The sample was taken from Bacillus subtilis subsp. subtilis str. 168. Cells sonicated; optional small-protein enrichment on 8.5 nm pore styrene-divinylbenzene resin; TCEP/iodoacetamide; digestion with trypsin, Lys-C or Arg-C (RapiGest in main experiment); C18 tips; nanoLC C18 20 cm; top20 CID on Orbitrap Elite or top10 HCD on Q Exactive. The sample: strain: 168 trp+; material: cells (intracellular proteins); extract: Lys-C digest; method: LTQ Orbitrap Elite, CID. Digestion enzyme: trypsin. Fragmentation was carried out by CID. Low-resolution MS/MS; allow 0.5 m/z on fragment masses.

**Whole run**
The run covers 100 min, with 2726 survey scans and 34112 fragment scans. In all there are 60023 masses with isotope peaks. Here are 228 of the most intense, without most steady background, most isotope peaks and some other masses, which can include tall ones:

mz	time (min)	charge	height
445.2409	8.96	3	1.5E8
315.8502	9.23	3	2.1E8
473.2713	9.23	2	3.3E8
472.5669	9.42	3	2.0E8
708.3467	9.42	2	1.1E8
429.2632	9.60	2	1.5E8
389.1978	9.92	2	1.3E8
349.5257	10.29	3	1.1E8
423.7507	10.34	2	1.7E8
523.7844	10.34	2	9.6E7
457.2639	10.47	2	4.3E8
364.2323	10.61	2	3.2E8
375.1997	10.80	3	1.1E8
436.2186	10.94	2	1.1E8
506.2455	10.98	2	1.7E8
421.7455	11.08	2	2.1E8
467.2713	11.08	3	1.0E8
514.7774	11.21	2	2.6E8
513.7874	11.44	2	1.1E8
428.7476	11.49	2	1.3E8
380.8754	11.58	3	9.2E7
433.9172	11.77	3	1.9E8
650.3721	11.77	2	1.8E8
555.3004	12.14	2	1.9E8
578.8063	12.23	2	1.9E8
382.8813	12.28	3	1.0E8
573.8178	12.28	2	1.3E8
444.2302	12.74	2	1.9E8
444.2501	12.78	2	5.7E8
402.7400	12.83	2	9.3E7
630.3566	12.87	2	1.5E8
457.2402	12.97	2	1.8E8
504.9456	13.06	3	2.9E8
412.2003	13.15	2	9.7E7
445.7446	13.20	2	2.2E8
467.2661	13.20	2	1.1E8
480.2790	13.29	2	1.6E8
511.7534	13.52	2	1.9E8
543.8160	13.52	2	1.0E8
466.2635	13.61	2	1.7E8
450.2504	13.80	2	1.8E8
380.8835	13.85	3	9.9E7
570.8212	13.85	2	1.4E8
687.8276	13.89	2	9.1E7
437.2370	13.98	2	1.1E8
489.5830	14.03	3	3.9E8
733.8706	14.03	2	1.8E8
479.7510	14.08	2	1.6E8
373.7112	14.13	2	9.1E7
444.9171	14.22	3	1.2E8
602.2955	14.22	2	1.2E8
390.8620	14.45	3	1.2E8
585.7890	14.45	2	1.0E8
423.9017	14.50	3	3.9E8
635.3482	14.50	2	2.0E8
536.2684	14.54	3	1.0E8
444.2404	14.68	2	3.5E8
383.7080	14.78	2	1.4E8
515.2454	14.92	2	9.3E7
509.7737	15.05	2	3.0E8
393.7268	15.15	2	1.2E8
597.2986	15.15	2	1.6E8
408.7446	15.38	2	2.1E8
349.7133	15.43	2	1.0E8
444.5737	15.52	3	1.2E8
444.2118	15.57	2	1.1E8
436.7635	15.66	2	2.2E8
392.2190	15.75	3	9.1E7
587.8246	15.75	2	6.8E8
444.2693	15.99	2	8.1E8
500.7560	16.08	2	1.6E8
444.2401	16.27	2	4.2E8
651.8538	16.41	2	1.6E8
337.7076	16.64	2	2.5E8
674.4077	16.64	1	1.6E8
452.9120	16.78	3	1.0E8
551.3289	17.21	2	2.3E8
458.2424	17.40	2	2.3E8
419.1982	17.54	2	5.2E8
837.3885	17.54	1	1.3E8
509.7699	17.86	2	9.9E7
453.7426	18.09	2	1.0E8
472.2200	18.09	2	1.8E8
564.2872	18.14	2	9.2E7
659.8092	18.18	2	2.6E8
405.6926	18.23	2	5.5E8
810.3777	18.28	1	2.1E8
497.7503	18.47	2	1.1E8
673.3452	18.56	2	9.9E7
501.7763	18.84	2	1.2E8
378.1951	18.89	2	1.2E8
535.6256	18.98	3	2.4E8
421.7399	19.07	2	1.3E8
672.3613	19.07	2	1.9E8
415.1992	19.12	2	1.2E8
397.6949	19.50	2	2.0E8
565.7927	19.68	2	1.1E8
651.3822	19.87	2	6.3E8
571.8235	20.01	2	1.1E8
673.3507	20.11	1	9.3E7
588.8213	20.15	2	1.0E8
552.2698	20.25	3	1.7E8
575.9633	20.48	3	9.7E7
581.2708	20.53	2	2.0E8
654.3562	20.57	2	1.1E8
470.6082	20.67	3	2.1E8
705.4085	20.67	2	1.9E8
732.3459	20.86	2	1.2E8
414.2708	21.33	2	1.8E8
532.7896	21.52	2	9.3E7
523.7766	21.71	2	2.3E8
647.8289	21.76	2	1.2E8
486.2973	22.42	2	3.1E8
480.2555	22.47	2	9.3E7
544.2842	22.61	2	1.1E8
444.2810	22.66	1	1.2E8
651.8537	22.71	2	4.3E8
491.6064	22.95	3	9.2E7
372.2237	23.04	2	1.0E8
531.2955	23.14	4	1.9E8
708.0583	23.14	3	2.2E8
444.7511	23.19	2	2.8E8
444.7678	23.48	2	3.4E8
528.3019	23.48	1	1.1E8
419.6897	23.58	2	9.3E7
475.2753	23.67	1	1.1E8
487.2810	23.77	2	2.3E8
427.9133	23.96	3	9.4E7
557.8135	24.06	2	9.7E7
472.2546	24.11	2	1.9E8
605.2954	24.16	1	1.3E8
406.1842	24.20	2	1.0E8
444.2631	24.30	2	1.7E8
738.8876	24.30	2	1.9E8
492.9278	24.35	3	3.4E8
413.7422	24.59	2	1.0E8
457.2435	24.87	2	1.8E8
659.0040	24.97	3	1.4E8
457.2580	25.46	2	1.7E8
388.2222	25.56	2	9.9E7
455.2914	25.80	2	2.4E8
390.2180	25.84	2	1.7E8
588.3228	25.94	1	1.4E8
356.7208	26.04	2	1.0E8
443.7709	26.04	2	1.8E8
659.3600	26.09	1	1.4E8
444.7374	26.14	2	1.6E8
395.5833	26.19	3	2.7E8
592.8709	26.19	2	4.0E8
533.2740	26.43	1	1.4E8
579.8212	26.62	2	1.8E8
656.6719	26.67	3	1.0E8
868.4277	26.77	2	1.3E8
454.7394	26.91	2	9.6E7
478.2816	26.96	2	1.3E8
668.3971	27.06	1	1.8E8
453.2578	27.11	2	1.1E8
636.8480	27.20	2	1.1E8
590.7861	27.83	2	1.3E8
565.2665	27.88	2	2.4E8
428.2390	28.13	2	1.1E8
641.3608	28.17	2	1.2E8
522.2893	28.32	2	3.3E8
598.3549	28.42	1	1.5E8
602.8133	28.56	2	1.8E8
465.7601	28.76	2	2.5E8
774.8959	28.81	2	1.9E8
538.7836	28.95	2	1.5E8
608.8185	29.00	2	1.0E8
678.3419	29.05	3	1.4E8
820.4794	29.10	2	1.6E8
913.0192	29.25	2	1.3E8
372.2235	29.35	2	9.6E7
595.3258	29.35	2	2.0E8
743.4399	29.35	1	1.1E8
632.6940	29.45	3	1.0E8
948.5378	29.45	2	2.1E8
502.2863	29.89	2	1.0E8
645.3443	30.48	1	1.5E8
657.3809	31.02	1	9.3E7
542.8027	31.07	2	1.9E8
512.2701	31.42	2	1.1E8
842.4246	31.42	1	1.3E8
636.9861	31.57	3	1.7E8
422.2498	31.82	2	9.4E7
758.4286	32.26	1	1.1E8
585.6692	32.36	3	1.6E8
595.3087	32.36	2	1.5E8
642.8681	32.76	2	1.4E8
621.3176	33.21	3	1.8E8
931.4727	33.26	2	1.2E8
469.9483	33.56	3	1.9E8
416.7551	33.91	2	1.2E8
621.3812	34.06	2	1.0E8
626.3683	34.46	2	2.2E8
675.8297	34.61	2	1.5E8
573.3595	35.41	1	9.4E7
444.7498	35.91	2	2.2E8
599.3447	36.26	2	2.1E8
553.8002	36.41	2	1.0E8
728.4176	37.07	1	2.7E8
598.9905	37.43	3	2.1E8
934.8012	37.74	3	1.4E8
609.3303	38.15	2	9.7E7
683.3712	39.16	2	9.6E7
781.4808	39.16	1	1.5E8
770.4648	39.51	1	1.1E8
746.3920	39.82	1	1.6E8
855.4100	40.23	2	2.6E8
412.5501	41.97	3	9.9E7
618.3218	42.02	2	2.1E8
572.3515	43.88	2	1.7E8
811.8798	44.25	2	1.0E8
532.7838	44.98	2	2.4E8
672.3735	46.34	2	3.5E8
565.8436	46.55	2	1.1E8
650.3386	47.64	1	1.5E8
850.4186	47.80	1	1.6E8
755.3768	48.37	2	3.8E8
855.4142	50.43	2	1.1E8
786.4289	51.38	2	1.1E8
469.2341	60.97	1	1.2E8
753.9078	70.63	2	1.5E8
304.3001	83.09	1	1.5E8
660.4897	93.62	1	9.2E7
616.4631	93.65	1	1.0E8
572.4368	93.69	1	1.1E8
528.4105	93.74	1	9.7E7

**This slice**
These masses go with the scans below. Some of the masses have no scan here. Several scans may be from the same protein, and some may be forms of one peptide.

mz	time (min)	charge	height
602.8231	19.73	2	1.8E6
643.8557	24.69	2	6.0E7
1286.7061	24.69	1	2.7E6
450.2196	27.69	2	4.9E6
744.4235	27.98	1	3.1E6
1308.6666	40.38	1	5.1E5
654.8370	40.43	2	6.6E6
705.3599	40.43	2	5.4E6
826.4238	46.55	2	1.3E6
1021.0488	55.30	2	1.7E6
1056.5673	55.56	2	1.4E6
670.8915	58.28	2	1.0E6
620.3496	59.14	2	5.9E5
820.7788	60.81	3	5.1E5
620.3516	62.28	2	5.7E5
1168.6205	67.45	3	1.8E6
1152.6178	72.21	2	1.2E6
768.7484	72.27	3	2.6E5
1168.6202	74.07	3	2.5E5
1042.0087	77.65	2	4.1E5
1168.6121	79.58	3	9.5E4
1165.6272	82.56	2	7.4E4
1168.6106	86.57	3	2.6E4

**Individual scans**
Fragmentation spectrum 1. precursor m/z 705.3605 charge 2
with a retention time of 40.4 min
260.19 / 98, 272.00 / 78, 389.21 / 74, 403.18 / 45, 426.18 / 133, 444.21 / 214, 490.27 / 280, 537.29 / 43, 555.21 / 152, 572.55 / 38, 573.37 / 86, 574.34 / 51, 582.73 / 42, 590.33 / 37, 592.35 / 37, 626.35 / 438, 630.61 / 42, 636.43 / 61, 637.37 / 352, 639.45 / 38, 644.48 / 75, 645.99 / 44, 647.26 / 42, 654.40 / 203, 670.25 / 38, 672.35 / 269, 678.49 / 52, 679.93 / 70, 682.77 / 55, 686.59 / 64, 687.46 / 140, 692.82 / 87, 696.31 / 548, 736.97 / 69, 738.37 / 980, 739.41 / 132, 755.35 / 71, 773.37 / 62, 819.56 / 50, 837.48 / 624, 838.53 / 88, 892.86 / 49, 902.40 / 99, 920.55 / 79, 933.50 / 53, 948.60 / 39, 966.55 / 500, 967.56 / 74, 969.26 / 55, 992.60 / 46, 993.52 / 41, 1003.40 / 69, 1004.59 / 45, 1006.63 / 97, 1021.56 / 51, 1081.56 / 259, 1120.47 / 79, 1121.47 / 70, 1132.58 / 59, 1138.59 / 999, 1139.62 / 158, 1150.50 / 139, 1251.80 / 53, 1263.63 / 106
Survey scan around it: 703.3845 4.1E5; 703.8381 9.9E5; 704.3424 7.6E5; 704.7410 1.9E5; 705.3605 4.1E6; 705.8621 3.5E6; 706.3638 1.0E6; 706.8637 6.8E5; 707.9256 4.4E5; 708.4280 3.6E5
Marked peaks: 260.19 -> y2+; 389.21 -> y3+; 426.18 -> b5-H2O+; 444.21 -> b5+; 490.27 -> y4+; 555.21 -> b6-H2O+; 573.37 -> b6+; 626.35 -> y11++; 637.37 -> y5+; 654.40 -> b7-H2O+; 672.35 -> b7+; 696.31 -> p-H2O++; 738.37 -> y6+; 739.41 -> y6+ 13C; 755.35 -> b8-H2O+; 773.37 -> b8+; 819.56 -> y7-H2O+; 837.48 -> y7+; 838.53 -> y7+ 13C; 902.40 -> b9-H2O+; 920.55 -> b9+; 948.60 -> y8-H2O+; 966.55 -> y8+; 967.56 -> y8+ 13C; 1003.40 -> b10-H2O+; 1004.59 -> b10-H2O+ 13C; 1021.56 -> b10+; 1081.56 -> y9+; 1120.47 -> y10-H2O+; 1132.58 -> b11-H2O+; 1138.59 -> y10+; 1139.62 -> y10+ 13C; 1150.50 -> b11+; 1251.80 -> y11+; 1263.63 -> b12+
Candidate: TGLGDEVTFTEIK
Assignment confidence: firm, 99%
Alternatives: none
Source protein: ATP synthase gamma chain (atpG, P37810)

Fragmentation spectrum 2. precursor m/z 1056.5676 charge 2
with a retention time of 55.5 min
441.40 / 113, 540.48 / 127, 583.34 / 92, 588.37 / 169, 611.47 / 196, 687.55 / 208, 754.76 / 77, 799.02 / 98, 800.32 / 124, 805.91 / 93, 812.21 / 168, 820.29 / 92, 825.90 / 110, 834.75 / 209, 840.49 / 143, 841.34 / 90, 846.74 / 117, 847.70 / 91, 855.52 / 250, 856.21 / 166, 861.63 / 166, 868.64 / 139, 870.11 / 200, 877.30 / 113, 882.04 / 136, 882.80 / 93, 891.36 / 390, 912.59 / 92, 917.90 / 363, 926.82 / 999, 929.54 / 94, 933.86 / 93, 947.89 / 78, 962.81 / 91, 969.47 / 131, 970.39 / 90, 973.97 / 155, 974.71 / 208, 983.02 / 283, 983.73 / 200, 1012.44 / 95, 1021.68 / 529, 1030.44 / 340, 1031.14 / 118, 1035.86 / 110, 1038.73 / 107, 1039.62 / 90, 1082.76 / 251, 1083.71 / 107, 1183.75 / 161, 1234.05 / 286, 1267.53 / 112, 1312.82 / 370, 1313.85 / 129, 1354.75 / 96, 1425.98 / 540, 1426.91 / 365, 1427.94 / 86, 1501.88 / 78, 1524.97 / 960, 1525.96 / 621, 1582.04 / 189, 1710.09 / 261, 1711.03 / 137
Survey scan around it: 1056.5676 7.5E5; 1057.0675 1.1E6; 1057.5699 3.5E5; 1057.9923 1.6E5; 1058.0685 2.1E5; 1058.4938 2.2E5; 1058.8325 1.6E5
Marked peaks: 588.37 -> y7+; 611.47 -> b6+; 687.55 -> y8+; 820.29 -> b16++; 840.49 -> b8+; 841.34 -> b8+ 13C; 891.36 -> b18++; 926.82 -> b19++; 929.54 -> y10+; 1082.76 -> b10+; 1083.71 -> b10+ 13C; 1183.75 -> b11+; 1312.82 -> b12+; 1313.85 -> b12+ 13C; 1425.98 -> b13+; 1426.91 -> b13+ 13C; 1501.88 -> y15+; 1524.97 -> b14+; 1525.96 -> b14+ 13C; 1582.04 -> b15+; 1710.09 -> b17+; 1711.03 -> b17+ 13C
Candidate: ARQAAITQEITEIVGGAAALE
Assignment confidence: firm, 99%
Alternatives: none
Source protein: ATP synthase gamma chain (atpG, P37810)

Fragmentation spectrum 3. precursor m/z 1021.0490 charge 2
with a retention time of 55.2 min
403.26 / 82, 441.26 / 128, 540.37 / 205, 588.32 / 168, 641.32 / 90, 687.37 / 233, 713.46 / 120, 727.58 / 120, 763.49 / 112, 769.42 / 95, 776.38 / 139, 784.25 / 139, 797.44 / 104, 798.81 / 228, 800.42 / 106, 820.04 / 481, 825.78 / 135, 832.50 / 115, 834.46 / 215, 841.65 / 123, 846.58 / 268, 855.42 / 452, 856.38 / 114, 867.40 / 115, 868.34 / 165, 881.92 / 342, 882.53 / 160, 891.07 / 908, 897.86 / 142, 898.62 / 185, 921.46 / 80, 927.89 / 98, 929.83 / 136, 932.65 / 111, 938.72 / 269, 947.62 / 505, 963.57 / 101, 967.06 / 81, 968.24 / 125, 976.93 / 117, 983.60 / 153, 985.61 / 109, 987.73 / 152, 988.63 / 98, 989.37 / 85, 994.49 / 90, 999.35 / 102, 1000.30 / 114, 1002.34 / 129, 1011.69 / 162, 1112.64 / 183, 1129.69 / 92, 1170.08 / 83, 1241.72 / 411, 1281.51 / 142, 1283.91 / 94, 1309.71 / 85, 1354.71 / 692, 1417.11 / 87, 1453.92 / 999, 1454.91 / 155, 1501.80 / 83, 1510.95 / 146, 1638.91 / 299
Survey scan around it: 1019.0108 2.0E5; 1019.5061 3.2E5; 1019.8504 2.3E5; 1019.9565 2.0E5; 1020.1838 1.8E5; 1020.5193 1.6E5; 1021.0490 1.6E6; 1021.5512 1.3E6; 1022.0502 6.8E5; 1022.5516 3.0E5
Against scan 2, this peptide measures about 71.04 Da lighter. The peaks in common include that scan's y7+, y8+ and y15+. Moved by the same mass: that scan's b6+ to 540.37 (b5+ here), b8+ to 769.42 (b7+ here), b10+ to 1011.69 (b9+ here), b11+ to 1112.64 (b10+ here), b12+ to 1241.72 (b11+ here).
Marked peaks: 403.26 -> y4+; 540.37 -> b5+; 588.32 -> y7+; 641.32 -> b6+; 687.37 -> y8+; 727.58 -> b13++; 769.42 -> b7+; 800.42 -> y9+; 820.04 -> b16++; 855.42 -> b17++; 891.07 -> b18++; 898.62 -> b8+; 947.62 -> b19++; 983.60 -> a9+; 994.49 -> b9-NH3+; 1011.69 -> b9+; 1112.64 -> b10+; 1241.72 -> b11+; 1354.71 -> b12+; 1453.92 -> b13+; 1454.91 -> b13+ 13C; 1501.80 -> y15+; 1510.95 -> b14+; 1638.91 -> b16+
Candidate: RQAAITQEITEIVGGAAALE
Assignment confidence: firm, 99%
Alternatives: none
Source protein: ATP synthase gamma chain (atpG, P37810)

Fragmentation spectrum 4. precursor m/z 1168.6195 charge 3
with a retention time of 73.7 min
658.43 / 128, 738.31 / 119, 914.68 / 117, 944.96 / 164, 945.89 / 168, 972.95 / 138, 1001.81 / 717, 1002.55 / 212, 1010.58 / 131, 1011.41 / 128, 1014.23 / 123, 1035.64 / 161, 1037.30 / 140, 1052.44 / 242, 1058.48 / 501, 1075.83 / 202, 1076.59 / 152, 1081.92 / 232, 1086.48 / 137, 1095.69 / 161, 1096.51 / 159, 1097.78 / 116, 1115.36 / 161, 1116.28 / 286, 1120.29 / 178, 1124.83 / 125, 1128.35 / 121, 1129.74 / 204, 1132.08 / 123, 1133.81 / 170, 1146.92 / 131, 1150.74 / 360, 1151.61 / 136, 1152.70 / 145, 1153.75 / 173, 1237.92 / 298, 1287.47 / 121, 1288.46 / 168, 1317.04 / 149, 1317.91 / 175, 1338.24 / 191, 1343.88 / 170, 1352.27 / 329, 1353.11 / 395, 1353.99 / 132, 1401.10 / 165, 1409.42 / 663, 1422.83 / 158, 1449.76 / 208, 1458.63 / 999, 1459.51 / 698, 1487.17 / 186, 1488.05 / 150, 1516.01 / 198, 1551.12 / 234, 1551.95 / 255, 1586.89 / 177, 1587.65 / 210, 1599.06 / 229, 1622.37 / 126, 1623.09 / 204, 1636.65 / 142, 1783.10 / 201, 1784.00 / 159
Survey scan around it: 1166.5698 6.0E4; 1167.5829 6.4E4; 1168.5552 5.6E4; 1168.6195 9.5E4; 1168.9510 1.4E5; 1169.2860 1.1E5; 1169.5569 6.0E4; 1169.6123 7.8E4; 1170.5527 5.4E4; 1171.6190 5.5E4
Marked peaks: 944.96 -> b17++; 1001.81 -> b18++; 1052.44 -> b19++ or b30-H2O+++; 1058.48 -> b30+++; 1237.92 -> b22++; 1288.46 -> b23++; 1317.04 -> y25++; 1343.88 -> b24-H2O++; 1353.11 -> b24++; 1409.42 -> b25++; 1458.63 -> b26++; 1487.17 -> b27++; 1516.01 -> b28++; 1586.89 -> b30++; 1622.37 -> b31++ or y31-H2O++
Candidate: ELIDSLSLSYNRARQAAITQ[+0.9840]EITEIVGGAAALE
Assignment confidence: speculative, 20%
Alternatives: ELIDSLSLSYNRAR[+0.9840]QAAITQEITEIVGGAAALE [speculative, 20%]; ELIDSLSLSYNRARQ[+0.9840]AAITQEITEIVGGAAALE [speculative, 15%]; ELIDSLSLSYNR[+0.9840]ARQAAITQEITEIVGGAAALE [speculative, 10%]; none of these [speculative, 35%]
Localization is not certain.
Source protein: ATP synthase gamma chain (atpG, P37810), if the peptide is right

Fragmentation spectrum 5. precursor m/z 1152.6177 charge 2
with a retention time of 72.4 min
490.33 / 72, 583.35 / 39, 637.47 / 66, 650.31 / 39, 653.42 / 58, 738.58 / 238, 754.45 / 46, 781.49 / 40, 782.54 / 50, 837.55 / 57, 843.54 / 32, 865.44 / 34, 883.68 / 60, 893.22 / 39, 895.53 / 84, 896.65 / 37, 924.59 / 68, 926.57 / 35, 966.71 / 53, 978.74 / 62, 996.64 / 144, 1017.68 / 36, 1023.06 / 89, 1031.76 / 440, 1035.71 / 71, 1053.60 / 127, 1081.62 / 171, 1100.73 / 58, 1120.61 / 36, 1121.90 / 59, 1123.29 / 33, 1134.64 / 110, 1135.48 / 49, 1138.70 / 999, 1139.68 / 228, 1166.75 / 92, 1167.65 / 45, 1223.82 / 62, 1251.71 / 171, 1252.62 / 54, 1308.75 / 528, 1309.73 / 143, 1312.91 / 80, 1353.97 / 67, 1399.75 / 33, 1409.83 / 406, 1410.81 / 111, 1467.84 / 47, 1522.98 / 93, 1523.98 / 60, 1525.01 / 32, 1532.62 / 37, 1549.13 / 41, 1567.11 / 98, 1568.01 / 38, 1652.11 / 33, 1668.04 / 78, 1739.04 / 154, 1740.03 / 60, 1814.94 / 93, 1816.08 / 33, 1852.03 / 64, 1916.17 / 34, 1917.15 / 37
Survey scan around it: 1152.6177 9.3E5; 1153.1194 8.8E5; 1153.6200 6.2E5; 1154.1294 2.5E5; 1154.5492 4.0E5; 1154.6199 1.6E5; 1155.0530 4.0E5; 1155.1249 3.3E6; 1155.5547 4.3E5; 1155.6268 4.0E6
Relative to scan 1, the neutral mass is about 894.51 Da heavier. Shared peaks include scan 1's y4+, y5+, y6+, y7+, y8+, y9+, y10+ and y11+. Shifted by that mass: scan 1's b6+ to 1467.84 (b14+ here), b7+ to 1567.11 (b15+ here), b8+ to 1668.04 (b16+ here), b9+ to 1814.94 (b17+ here), b10+ to 1916.17 (b18+ here).
Marked peaks: 490.33 -> y4+; 637.47 -> y5+; 653.42 -> b6+; 738.58 -> y6+; 754.45 -> a7+; 782.54 -> b7+; 837.55 -> y7+; 895.53 -> b8+; 896.65 -> b8+ 13C; 926.57 -> y17++; 966.71 -> y8+; 978.74 -> b9-H2O+; 996.64 -> b9+; 1031.76 -> y19++; 1035.71 -> b10-H2O+; 1053.60 -> b10+; 1081.62 -> y9+; 1120.61 -> y10-H2O+; 1138.70 -> y10+; 1139.68 -> y10+ 13C; 1166.75 -> b11+; 1167.65 -> b11+ 13C; 1223.82 -> b12+; 1251.71 -> y11+; 1252.62 -> y11+ 13C; 1308.75 -> y12+; 1309.73 -> y12+ 13C; 1409.83 -> y13+; 1410.81 -> y13+ 13C; 1467.84 -> b14+; 1522.98 -> y14+; 1523.98 -> y14+ 13C; 1567.11 -> b15+; 1568.01 -> b15+ 13C; 1652.11 -> y15+; 1668.04 -> b16+; 1739.04 -> y16+; 1740.03 -> y16+ 13C; 1814.94 -> b17+; 1816.08 -> b17+ 13C; 1852.03 -> y17+; 1916.17 -> b18+; 1917.15 -> b18+ 13C
Candidate: EIPIISELTGLGDEVTFTEIK
Assignment confidence: firm, 99%
Alternatives: none
Source protein: ATP synthase gamma chain (atpG, P37810)

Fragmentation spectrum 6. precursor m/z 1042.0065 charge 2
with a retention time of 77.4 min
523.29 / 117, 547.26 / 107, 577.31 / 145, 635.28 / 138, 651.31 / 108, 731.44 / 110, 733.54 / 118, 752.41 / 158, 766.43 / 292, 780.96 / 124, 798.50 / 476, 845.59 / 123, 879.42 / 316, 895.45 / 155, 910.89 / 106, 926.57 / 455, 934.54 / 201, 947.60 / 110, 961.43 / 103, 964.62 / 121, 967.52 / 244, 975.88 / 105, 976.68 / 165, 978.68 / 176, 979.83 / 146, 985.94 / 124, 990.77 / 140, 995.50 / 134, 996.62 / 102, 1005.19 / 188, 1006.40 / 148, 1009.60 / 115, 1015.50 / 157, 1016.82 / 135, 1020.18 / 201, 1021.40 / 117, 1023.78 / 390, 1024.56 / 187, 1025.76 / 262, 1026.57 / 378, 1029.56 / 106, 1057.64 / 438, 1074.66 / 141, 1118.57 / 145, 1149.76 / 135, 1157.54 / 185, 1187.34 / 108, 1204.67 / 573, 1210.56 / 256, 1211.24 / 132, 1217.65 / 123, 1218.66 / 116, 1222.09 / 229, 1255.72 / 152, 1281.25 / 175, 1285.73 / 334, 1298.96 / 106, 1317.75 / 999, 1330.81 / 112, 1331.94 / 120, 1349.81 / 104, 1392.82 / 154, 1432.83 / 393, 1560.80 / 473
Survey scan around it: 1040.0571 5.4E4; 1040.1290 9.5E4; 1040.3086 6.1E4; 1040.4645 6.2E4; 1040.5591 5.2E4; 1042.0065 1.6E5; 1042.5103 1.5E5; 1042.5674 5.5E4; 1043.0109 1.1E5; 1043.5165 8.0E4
Marked peaks: 523.29 -> y4+; 651.31 -> y6+; 766.43 -> y7+; 798.50 -> b7+; 879.42 -> y8+; 926.57 -> b8+; 1026.57 -> y9+; 1029.56 -> a9+; 1057.64 -> b9+; 1157.54 -> y10+; 1204.67 -> b10+; 1285.73 -> y11+; 1317.75 -> b11+; 1432.83 -> b12+; 1560.80 -> b14+
Candidate: DLARQTIQMFIDGAFDEL
Assignment confidence: good, 90%
Alternatives: none
Source protein: ATP synthase gamma chain (atpG, P37810)

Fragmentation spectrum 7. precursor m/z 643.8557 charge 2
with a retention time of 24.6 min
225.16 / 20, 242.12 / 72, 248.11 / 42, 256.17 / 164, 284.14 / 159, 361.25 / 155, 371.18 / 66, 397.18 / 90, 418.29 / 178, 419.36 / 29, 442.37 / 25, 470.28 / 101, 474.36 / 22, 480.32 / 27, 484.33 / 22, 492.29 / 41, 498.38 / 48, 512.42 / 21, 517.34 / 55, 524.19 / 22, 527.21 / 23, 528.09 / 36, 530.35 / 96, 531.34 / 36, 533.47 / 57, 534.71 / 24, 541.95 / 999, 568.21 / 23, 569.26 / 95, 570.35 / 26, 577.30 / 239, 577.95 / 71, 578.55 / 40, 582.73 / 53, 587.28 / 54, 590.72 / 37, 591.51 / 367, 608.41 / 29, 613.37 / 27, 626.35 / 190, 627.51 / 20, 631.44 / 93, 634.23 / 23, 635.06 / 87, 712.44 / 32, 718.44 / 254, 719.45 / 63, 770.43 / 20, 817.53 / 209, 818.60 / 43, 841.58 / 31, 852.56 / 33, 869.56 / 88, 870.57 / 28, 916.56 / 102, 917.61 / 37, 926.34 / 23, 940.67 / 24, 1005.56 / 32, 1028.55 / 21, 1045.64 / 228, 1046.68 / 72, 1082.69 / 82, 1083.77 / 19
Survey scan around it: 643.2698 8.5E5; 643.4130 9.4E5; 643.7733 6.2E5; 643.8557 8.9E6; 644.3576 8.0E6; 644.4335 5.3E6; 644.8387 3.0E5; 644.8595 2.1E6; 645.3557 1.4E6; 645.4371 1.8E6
Marked peaks: 225.16 -> b2-NH3+; 242.12 -> b2+; 361.25 -> y3+; 371.18 -> b3+; 418.29 -> y4+; 419.36 -> y4+ 13C; 442.37 -> a4+; 470.28 -> b4+; 517.34 -> y5+; 541.95 -> b10++; 569.26 -> b5+; 570.35 -> b5+ 13C; 591.51 -> b11++; 613.37 -> y6-H2O+; 631.44 -> y6+; 635.06 -> p-H2O++; 718.44 -> y7+; 719.45 -> y7+ 13C; 770.43 -> b7+; 817.53 -> y8+; 818.60 -> y8+ 13C; 852.56 -> b8-NH3+; 869.56 -> b8+; 870.57 -> b8+ 13C; 916.56 -> y9+; 917.61 -> y9+ 13C; 1028.55 -> y10-NH3+; 1045.64 -> y10+; 1046.68 -> y10+ 13C; 1082.69 -> b10+; 1083.77 -> b10+ 13C
Candidate: IQEVVSNVGRVS
Assignment confidence: firm, 99%
Alternatives: none
Source protein: ATP synthase gamma chain (atpG, P37810)

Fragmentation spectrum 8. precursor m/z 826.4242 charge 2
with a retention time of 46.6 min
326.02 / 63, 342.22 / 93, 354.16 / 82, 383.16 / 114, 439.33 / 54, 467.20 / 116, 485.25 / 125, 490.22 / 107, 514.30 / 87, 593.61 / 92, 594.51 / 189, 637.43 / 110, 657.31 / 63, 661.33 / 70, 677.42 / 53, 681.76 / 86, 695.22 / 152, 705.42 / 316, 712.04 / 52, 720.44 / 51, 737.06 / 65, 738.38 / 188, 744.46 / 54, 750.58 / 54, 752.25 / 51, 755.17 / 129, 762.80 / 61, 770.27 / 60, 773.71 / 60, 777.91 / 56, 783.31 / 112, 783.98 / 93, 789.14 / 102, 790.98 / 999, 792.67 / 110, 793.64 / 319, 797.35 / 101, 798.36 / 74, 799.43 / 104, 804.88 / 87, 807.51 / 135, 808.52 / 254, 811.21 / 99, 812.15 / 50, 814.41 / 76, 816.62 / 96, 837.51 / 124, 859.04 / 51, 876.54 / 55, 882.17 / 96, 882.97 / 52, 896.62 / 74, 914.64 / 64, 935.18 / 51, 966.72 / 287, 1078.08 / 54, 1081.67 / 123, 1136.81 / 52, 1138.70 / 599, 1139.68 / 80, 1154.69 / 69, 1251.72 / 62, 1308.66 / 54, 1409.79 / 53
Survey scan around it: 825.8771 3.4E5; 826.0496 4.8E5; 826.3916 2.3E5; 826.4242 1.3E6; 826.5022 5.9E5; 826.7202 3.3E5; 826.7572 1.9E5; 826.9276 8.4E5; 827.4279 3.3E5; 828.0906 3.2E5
Against scan 1, the neutral mass is about 242.13 Da heavier. Recurring here: that scan's y4+, y5+, y6+, y7+, y8+, y9+, y10+ and y11+. Shifted by that mass: that scan's b7+ to 914.64 (b9+ here).
Marked peaks: 383.16 -> b4-H2O+; 490.22 -> y4+; 514.30 -> b5+; 637.43 -> y5+; 705.42 -> y13++; 720.44 -> y6-H2O+; 738.38 -> y6+; 797.35 -> b8-H2O+; 837.51 -> y7+; 896.62 -> b9-H2O+; 914.64 -> b9+; 966.72 -> y8+; 1081.67 -> y9+; 1138.70 -> y10+; 1139.68 -> y10+ 13C; 1251.72 -> y11+; 1308.66 -> y12+; 1409.79 -> y13+
Candidate: ELTGLGDEVTFTEIK
Assignment confidence: firm, 99%
Alternatives: none
Source protein: ATP synthase gamma chain (atpG, P37810)

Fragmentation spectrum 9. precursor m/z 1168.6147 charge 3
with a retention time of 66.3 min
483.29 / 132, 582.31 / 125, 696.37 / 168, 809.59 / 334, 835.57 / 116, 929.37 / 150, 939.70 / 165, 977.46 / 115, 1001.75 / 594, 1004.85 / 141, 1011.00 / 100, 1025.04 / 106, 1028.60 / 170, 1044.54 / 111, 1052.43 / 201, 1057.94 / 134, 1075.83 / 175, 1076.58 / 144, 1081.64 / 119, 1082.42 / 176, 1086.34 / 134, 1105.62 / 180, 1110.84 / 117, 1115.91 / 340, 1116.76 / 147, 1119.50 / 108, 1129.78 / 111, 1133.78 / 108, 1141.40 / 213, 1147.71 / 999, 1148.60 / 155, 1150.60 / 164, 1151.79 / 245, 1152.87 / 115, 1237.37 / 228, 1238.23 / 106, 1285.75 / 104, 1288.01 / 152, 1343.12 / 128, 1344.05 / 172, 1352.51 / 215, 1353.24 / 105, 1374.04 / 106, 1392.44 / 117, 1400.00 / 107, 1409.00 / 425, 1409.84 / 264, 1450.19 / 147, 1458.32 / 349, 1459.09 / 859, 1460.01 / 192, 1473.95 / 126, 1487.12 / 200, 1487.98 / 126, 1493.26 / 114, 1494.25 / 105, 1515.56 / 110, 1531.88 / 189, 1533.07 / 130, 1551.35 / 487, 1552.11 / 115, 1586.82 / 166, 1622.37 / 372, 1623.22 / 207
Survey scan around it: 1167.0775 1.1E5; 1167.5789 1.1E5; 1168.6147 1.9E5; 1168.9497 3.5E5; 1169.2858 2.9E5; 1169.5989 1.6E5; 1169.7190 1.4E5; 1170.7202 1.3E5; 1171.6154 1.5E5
Marked peaks: 929.37 -> y10+; 1001.75 -> b18++; 1052.43 -> b19++ or b30-H2O+++; 1374.04 -> y26++; 1459.09 -> b26++; 1473.95 -> y28++; 1551.35 -> b29++; 1586.82 -> b30++; 1622.37 -> b31++
Candidate: ELIDSLSLSYNRARQ[+0.9840]AAITQEITEIVGGAAALE
Assignment confidence: speculative, 30%
Alternatives: ELIDSLSLSYNRAR[+0.9840]QAAITQEITEIVGGAAALE [speculative, 25%]; ELIDSLSLSYNRARQAAITQ[+0.9840]EITEIVGGAAALE [speculative, 20%]; ELIDSLSLSYNR[+0.9840]ARQAAITQEITEIVGGAAALE [speculative, 10%]; none of these [speculative, 15%]
Localization is not certain.
Source protein: ATP synthase gamma chain (atpG, P37810)

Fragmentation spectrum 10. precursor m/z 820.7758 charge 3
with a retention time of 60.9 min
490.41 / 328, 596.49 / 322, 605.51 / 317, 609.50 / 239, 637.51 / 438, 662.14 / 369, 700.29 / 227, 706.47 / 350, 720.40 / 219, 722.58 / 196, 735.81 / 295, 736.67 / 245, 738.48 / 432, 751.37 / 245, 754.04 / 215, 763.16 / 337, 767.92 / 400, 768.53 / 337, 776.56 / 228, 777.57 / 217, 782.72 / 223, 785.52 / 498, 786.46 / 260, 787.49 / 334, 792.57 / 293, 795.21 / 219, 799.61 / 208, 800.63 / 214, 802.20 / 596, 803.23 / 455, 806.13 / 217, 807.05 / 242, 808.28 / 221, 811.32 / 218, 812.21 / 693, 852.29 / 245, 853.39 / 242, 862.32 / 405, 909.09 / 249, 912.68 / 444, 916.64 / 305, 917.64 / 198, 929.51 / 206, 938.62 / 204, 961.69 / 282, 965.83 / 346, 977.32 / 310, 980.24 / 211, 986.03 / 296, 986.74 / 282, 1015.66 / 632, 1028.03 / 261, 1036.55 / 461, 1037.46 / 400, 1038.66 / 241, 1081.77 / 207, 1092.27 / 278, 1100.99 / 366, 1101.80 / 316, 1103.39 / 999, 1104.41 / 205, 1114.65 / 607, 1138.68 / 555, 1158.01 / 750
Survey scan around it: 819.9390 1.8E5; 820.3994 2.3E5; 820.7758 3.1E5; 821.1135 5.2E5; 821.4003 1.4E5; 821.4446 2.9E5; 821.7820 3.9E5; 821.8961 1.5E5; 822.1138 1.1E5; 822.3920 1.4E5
Compared with scan 5, the neutral mass is about 156.08 Da heavier. Recurring here: that scan's y4+, y5+, y6+, y9+ and y10+. Moved by the same mass: that scan's b7+ to 938.62 (b8+ here).
Marked peaks: 490.41 -> y4+; 605.51 -> b11++; 609.50 -> b5+; 637.51 -> y5+; 662.14 -> b12++; 720.40 -> y6-H2O+; 722.58 -> b6+; 738.48 -> y6+; 792.57 -> b7-NH3+; 862.32 -> b16++; 912.68 -> b17++; 938.62 -> b8+; 986.03 -> b18++; 1036.55 -> b19++; 1081.77 -> y9+; 1092.27 -> b20-H2O++; 1100.99 -> b20++; 1138.68 -> y10+; 1158.01 -> b21++
Candidate: REIPIISELTGLGDEVTFTEIK
Assignment confidence: firm, 99%
Alternatives: none
Source protein: ATP synthase gamma chain (atpG, P37810)

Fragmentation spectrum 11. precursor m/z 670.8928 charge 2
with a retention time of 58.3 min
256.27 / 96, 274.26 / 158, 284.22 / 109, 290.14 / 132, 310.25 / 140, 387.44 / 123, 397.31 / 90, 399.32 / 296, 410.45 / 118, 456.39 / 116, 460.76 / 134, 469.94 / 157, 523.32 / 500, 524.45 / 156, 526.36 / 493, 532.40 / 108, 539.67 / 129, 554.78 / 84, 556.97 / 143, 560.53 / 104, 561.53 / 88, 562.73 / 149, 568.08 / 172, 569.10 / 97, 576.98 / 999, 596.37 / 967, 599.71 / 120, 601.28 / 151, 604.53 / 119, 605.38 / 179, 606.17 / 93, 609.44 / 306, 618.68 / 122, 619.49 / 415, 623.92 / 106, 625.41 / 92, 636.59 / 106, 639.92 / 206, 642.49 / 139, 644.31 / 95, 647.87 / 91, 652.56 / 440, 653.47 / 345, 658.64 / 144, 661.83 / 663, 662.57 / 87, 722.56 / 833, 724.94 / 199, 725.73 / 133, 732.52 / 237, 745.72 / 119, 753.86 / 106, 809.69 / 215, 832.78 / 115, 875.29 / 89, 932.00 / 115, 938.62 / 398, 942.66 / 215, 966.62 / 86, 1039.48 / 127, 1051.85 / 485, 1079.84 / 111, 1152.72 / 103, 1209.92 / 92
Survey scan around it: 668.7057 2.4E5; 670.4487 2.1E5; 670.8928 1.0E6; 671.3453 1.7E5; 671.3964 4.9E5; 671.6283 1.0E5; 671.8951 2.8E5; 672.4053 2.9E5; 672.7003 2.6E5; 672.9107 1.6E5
Against scan 10, the neutral mass is about 1119.53 Da lighter. Shared peaks include scan 10's b5+, b6+ and b8+.
Marked peaks: 290.14 -> y3+; 399.32 -> b3+; 526.36 -> b9++; 532.40 -> y5+; 576.98 -> b10++; 609.44 -> b5+; 619.49 -> y6+; 661.83 -> p-H2O++; 722.56 -> b6+; 732.52 -> y7+; 809.69 -> b7+; 938.62 -> b8+; 942.66 -> y9+; 1051.85 -> b9+; 1152.72 -> b10+; 1209.92 -> b11+
Candidate: REIPIISELTGL
Assignment confidence: firm, 99%
Alternatives: none
Source protein: ATP synthase gamma chain (atpG, P37810)

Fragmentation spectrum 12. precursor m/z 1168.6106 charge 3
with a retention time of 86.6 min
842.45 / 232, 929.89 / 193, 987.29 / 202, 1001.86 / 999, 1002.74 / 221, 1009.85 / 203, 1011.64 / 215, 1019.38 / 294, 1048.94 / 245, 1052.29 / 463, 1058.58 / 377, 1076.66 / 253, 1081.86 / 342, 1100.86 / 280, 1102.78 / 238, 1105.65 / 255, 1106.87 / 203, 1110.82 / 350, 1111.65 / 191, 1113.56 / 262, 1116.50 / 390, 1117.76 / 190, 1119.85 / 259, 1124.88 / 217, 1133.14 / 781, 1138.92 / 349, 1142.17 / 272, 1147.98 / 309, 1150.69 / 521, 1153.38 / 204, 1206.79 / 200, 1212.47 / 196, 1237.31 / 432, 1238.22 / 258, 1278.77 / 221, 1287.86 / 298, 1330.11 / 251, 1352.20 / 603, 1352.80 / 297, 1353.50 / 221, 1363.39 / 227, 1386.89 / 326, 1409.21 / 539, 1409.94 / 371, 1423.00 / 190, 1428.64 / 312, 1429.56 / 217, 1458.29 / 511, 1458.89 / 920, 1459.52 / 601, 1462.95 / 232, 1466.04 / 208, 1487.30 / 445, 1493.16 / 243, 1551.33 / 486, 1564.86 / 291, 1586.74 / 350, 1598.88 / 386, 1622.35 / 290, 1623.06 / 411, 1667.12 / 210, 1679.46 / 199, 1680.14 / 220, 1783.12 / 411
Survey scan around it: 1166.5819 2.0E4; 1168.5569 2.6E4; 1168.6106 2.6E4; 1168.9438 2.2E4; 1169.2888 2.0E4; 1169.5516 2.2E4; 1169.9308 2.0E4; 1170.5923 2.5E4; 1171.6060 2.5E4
Marked peaks: 1001.86 -> b18++; 1058.58 -> b30+++; 1116.50 -> b20++; 1119.85 -> b32+++ or y32-H2O+++; 1352.80 -> b24++; 1409.21 -> b25++; 1458.89 -> b26++; 1462.95 -> b13+; 1487.30 -> b27++; 1551.33 -> b29++; 1586.74 -> b30++; 1622.35 -> b31++ or y31-H2O++
Candidate: ELIDSLSLSYNRAR[+0.9840]QAAITQEITEIVGGAAALE
Assignment confidence: tentative, 45%
Alternatives: ELIDSLSLSYNR[+0.9840]ARQAAITQEITEIVGGAAALE [speculative, 30%]; none of these [speculative, 25%]
Localization is not certain.
Source protein: ATP synthase gamma chain (atpG, P37810), if the peptide is right

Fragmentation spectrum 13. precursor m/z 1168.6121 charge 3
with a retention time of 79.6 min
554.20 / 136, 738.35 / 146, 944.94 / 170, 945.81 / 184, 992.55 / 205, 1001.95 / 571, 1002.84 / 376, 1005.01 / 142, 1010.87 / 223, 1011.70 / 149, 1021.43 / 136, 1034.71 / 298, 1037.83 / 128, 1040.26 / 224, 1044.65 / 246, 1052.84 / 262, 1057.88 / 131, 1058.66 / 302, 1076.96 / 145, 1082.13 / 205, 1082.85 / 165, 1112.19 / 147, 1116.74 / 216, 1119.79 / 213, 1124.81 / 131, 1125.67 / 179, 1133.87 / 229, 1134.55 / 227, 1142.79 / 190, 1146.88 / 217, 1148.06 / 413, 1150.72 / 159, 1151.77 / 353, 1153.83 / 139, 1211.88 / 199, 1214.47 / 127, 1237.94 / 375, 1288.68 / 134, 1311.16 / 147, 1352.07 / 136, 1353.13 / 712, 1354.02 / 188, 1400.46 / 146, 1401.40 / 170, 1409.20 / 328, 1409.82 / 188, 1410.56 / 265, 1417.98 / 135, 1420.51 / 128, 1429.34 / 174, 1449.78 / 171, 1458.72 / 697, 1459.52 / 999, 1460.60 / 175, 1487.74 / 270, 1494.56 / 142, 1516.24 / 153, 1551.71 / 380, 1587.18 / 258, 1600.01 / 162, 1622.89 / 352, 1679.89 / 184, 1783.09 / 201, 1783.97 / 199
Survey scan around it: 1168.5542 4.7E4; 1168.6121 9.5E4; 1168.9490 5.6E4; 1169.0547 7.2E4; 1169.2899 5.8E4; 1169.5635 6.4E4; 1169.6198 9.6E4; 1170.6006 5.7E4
Marked peaks: 945.81 -> b17++; 1001.95 -> b18++; 1021.43 -> y20++; 1034.71 -> b29+++; 1052.84 -> b19++; 1058.66 -> b30+++; 1082.13 -> b31+++ or y31-H2O+++; 1116.74 -> b20++; 1119.79 -> b32+++ or y32-H2O+++; 1125.67 -> y12-H2O+ or y32+++; 1237.94 -> b22++; 1353.13 -> b24++; 1400.46 -> b25-H2O++ or y14+; 1409.20 -> b25++; 1449.78 -> b26-H2O++; 1458.72 -> b26++; 1487.74 -> b27++; 1516.24 -> b28++; 1551.71 -> b29++; 1587.18 -> b30++
Candidate: ELIDSLSLSYNRAR[+0.9840]QAAITQEITEIVGGAAALE
Assignment confidence: speculative, 30%
Alternatives: ELIDSLSLSYNR[+0.9840]ARQAAITQEITEIVGGAAALE [speculative, 25%]; ELIDSLSLSYN[+0.9840]RARQAAITQEITEIVGGAAALE [speculative, 15%]; none of these [speculative, 30%]
Localization is not certain.
Source protein: ATP synthase gamma chain (atpG, P37810), if the peptide is right

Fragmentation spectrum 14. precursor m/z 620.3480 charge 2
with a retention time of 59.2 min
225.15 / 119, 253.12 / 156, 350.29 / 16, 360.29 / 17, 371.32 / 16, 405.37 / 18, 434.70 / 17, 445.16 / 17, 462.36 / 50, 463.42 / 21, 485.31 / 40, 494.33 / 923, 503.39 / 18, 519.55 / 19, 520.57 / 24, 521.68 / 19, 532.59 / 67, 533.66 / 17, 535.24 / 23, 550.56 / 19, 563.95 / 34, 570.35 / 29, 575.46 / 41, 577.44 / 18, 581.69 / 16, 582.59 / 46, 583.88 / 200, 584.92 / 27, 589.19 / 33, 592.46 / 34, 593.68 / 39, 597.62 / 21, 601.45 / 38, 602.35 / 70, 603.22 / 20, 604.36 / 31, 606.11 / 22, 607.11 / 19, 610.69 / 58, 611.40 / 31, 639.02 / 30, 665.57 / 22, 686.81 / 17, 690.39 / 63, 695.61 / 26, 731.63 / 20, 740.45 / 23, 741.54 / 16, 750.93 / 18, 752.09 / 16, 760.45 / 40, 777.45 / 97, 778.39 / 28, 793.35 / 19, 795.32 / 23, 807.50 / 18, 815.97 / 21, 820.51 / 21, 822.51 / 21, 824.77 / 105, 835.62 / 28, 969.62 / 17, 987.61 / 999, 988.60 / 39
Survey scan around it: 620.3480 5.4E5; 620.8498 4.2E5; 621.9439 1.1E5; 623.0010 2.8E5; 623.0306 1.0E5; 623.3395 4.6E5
Marked peaks: 225.15 -> a2+; 253.12 -> b2+; 462.36 -> y6+; 463.42 -> b4+; 494.33 -> y11++; 575.46 -> y7+; 611.40 -> p-H2O++; 665.57 -> b6+; 690.39 -> y8+; 777.45 -> y9+; 778.39 -> y9+ 13C; 835.62 -> b8+; 987.61 -> y11+; 988.60 -> y11+ 13C
Candidate: [+26.0157]-LLPLSDLGSGGGK
Assignment confidence: fair, 70%
Alternatives: none of these [speculative, 30%]
Source protein: ATP synthase gamma chain (atpG, P37810), if the peptide is right

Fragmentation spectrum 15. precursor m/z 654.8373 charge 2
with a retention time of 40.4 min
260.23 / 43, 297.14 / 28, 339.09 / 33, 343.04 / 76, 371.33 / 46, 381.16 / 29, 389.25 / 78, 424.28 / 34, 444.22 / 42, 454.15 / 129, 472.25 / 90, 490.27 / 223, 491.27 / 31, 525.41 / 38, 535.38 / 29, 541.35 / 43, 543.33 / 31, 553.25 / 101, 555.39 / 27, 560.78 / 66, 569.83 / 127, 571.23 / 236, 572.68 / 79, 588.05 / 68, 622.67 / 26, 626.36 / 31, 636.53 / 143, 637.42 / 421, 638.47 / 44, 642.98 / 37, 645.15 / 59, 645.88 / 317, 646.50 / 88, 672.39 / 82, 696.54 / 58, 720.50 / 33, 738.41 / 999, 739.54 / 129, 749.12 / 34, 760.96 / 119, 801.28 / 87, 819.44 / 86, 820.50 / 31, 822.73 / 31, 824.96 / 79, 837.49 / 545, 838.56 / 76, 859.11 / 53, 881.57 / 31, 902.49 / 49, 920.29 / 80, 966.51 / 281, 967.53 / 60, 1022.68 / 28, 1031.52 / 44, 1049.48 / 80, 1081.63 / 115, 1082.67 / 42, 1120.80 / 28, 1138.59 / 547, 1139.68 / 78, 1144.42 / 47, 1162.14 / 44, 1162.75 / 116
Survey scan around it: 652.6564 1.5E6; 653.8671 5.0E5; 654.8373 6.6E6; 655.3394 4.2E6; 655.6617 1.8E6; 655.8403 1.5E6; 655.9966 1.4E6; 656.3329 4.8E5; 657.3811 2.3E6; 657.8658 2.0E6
Against scan 1, the neutral mass is about 101.05 Da lighter. The two peak together, so the shorter may have broken off the longer in the ion source. Recurring here: that scan's y4+, y5+, y6+, y7+, y8+, y9+, y10+ and y11++. Shifted by that mass: scan 1's b5+ to 343.04 (b4+ here), b6+ to 472.25 (b5+ here), b7+ to 571.23 (b6+ here), b8+ to 672.39 (b7+ here), b9+ to 819.44 (b8+ here).
Marked peaks: 260.23 -> y2+; 343.04 -> b4+; 371.33 -> y3-H2O+; 389.25 -> y3+; 444.22 -> a5+; 454.15 -> b5-H2O+; 472.25 -> b5+; 490.27 -> y4+; 491.27 -> y4+ 13C; 541.35 -> y9++; 543.33 -> a6+; 553.25 -> b6-H2O+; 569.83 -> y10++; 571.23 -> b6+; 626.36 -> y11++; 637.42 -> y5+; 638.47 -> y5+ 13C; 645.88 -> p-H2O++; 672.39 -> b7+; 720.50 -> y6-H2O+; 738.41 -> y6+; 739.54 -> y6+ 13C; 819.44 -> b8+; 837.49 -> y7+; 838.56 -> y7+ 13C; 902.49 -> b9-H2O+; 966.51 -> y8+; 967.53 -> y8+ 13C; 1031.52 -> b10-H2O+; 1049.48 -> b10+; 1081.63 -> y9+; 1082.67 -> y9+ 13C; 1138.59 -> y10+; 1139.68 -> y10+ 13C
Candidate: GLGDEVTFTEIK
Assignment confidence: firm, 99%
Alternatives: none
Source protein: ATP synthase gamma chain (atpG, P37810)

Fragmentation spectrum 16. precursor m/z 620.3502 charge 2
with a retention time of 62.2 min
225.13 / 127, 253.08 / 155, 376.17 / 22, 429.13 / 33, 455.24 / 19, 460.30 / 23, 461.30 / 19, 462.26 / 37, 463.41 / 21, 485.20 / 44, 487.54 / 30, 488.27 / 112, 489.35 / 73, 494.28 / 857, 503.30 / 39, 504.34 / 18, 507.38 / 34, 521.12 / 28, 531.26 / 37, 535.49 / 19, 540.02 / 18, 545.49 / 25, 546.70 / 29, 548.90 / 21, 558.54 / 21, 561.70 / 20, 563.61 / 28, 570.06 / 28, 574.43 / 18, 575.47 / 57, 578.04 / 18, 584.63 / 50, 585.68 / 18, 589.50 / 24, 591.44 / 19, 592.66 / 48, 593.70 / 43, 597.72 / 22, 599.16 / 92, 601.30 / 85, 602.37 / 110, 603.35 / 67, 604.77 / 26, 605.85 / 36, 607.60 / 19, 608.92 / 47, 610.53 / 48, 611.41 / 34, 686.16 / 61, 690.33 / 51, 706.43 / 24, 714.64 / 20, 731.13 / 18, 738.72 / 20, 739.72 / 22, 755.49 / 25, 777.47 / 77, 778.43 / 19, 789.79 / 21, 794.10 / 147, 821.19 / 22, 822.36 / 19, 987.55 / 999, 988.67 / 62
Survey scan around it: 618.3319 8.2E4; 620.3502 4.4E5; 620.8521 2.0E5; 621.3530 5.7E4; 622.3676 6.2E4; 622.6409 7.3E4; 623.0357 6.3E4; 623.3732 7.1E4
Marked peaks: 225.13 -> a2+; 253.08 -> b2+; 462.26 -> y6+; 494.28 -> y11++; 575.47 -> y7+; 690.33 -> y8+; 777.47 -> y9+; 987.55 -> y11+; 988.67 -> y11+ 13C
Candidate: [+26.0157]-LLPLSDLGSGGGK
Assignment confidence: speculative, 35%
Alternatives: none of these [fair, 65%]
Source protein: ATP synthase gamma chain (atpG, P37810), if the peptide is right

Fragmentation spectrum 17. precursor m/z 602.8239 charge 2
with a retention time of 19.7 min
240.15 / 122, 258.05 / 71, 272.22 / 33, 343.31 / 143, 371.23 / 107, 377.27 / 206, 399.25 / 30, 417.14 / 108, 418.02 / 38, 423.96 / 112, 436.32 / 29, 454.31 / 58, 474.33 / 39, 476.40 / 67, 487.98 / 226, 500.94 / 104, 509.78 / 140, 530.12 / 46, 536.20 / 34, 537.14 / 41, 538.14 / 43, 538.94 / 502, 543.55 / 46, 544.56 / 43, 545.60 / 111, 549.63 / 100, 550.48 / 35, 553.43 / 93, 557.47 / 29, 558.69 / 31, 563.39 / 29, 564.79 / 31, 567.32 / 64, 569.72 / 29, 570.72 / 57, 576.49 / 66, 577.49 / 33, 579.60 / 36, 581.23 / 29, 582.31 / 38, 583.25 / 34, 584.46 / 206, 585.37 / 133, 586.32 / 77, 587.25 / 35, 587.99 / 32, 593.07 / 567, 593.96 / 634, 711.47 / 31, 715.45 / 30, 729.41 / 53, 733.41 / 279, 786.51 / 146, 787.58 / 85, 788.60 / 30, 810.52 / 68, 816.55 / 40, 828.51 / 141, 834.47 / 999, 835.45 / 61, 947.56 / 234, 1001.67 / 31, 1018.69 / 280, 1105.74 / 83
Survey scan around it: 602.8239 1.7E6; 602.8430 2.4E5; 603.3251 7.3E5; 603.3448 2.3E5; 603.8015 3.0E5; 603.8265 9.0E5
Marked peaks: 240.15 -> b3-H2O+; 343.31 -> a4+; 371.23 -> b4+; 377.27 -> y3+; 454.31 -> b5-H2O+; 474.33 -> y8++; 476.40 -> y4+; 500.94 -> y9-H2O++; 509.78 -> y9++; 553.43 -> y10++; 582.31 -> b6-H2O+; 593.96 -> p-H2O++; 711.47 -> b7-H2O+; 715.45 -> y6-H2O+; 729.41 -> b7+; 733.41 -> y6+; 810.52 -> b8-H2O+; 816.55 -> y7-H2O+; 828.51 -> b8+; 834.47 -> y7+; 835.45 -> y7+ 13C; 947.56 -> y8+; 1018.69 -> y9+; 1105.74 -> y10+
Candidate: VSAITQEVTEK
Assignment confidence: firm, 99%
Alternatives: none
Source protein: ATP synthase gamma chain (atpG, P37810)

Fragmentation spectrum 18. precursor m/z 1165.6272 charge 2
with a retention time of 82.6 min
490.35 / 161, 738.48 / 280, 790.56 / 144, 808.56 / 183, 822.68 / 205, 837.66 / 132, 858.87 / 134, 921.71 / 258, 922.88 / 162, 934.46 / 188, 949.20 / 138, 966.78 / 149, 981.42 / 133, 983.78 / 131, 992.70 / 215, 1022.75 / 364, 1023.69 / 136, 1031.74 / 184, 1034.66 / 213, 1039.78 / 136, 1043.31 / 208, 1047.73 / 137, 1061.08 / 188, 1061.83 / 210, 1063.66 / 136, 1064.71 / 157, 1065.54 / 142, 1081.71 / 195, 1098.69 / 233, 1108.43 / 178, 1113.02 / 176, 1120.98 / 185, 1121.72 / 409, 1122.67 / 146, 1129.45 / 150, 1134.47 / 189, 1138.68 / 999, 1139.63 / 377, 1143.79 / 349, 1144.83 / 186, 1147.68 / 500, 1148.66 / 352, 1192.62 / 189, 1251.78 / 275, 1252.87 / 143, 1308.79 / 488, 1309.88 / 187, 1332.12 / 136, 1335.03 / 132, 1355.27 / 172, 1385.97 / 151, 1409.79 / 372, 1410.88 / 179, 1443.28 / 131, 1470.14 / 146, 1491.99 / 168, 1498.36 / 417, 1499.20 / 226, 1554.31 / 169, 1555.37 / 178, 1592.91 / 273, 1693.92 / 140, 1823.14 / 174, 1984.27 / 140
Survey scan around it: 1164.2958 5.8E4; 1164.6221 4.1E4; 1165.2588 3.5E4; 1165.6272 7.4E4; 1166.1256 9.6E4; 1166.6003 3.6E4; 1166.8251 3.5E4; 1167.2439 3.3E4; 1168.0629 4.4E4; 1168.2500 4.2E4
Compared with scan 5, this peptide measures about 26.02 Da heavier. Shared peaks include that scan's y6+, y7+, y9+, y10+, y11+, y12+, y13+ and y19++. Shifted by that mass: scan 5's b7+ to 808.56, b8+ to 921.71, b9+ to 1022.75, b15+ to 1592.91, b16+ to 1693.92.
Marked peaks: 490.35 -> y4+; 738.48 -> y6+; 790.56 -> b7-H2O+; 808.56 -> b7+; 837.66 -> y7+; 921.71 -> b8+; 922.88 -> b8+ 13C; 1022.75 -> b9+; 1023.69 -> b9+ 13C; 1031.74 -> y19++; 1063.66 -> y9-H2O+; 1064.71 -> y9-NH3+; 1081.71 -> y9+; 1138.68 -> y10+; 1139.63 -> y10+ 13C; 1251.78 -> y11+; 1252.87 -> y11+ 13C; 1308.79 -> y12+; 1309.88 -> y12+ 13C; 1409.79 -> y13+; 1410.88 -> y13+ 13C; 1592.91 -> b15+; 1693.92 -> b16+; 1823.14 -> b17-H2O+
Candidate: [+26.0157]-EIPIISELTGLGDEVTFTEIK
Assignment confidence: good, 90%
Alternatives: none
Source protein: ATP synthase gamma chain (atpG, P37810)

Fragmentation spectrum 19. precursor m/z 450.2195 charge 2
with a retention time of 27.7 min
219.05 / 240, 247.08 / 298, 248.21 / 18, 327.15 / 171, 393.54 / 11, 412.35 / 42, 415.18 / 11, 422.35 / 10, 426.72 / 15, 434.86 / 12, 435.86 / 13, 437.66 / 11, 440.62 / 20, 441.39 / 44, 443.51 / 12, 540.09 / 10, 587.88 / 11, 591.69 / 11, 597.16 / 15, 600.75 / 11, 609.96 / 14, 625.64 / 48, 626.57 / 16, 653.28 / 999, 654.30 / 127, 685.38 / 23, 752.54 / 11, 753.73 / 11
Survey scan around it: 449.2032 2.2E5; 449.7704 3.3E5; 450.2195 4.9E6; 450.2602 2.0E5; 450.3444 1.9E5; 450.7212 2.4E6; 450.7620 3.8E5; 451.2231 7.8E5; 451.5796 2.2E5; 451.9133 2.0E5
Marked peaks: 219.05 -> a2+; 247.08 -> b2+; 327.15 -> y5++; 441.39 -> p-H2O++; 653.28 -> y5+; 654.30 -> y5+ 13C
Candidate: FVPYMDK
Assignment confidence: good, 95%
Alternatives: none
Source protein: ATP synthase gamma chain (atpG, P37810)

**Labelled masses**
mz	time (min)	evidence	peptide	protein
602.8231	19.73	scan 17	VSAITQEVTEK	atpG
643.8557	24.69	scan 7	IQEVVSNVGRVS	atpG
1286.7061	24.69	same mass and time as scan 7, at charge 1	IQEVVSNVGRVS	atpG
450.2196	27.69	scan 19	FVPYMDK	atpG
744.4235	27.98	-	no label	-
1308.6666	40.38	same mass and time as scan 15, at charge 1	GLGDEVTFTEIK	atpG
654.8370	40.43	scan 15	GLGDEVTFTEIK	atpG
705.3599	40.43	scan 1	TGLGDEVTFTEIK	atpG
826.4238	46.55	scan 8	ELTGLGDEVTFTEIK	atpG
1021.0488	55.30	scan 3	RQAAITQEITEIVGGAAALE	atpG
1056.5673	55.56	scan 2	ARQAAITQEITEIVGGAAALE	atpG
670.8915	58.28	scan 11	REIPIISELTGL	atpG
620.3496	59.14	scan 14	[+26.0157]-LLPLSDLGSGGGK (uncertain)	atpG, if the peptide is right
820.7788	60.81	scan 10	REIPIISELTGLGDEVTFTEIK	atpG
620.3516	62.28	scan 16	[+26.0157]-LLPLSDLGSGGGK (only a guess)	atpG, if the peptide is right
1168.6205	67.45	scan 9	ELIDSLSLSYNRARQ[+0.9840]AAITQEITEIVGGAAALE (site uncertain)	atpG
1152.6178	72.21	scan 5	EIPIISELTGLGDEVTFTEIK	atpG
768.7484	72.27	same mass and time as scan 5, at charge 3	EIPIISELTGLGDEVTFTEIK	atpG
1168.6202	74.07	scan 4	ELIDSLSLSYNRARQAAITQ[+0.9840]EITEIVGGAAALE (only a guess)	atpG, if the peptide is right
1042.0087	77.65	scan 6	DLARQTIQMFIDGAFDEL	atpG
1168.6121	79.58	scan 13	ELIDSLSLSYNRAR[+0.9840]QAAITQEITEIVGGAAALE (only a guess)	atpG, if the peptide is right
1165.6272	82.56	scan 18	[+26.0157]-EIPIISELTGLGDEVTFTEIK	atpG
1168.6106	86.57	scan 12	ELIDSLSLSYNRAR[+0.9840]QAAITQEITEIVGGAAALE (only a guess)	atpG, if the peptide is right

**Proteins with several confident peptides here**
- Scans 1, 2, 3, 5, 6, 7, 8, 9, 10, 11, 15, 17, 18 and 19: 13 peptides of ATP synthase gamma chain (atpG, P37810). These scans cover residues 42-60, 129-168, 176-186 and 255-287 of its 287 residues. Scans 4, 12, 13, 14 and 16 may belong here too.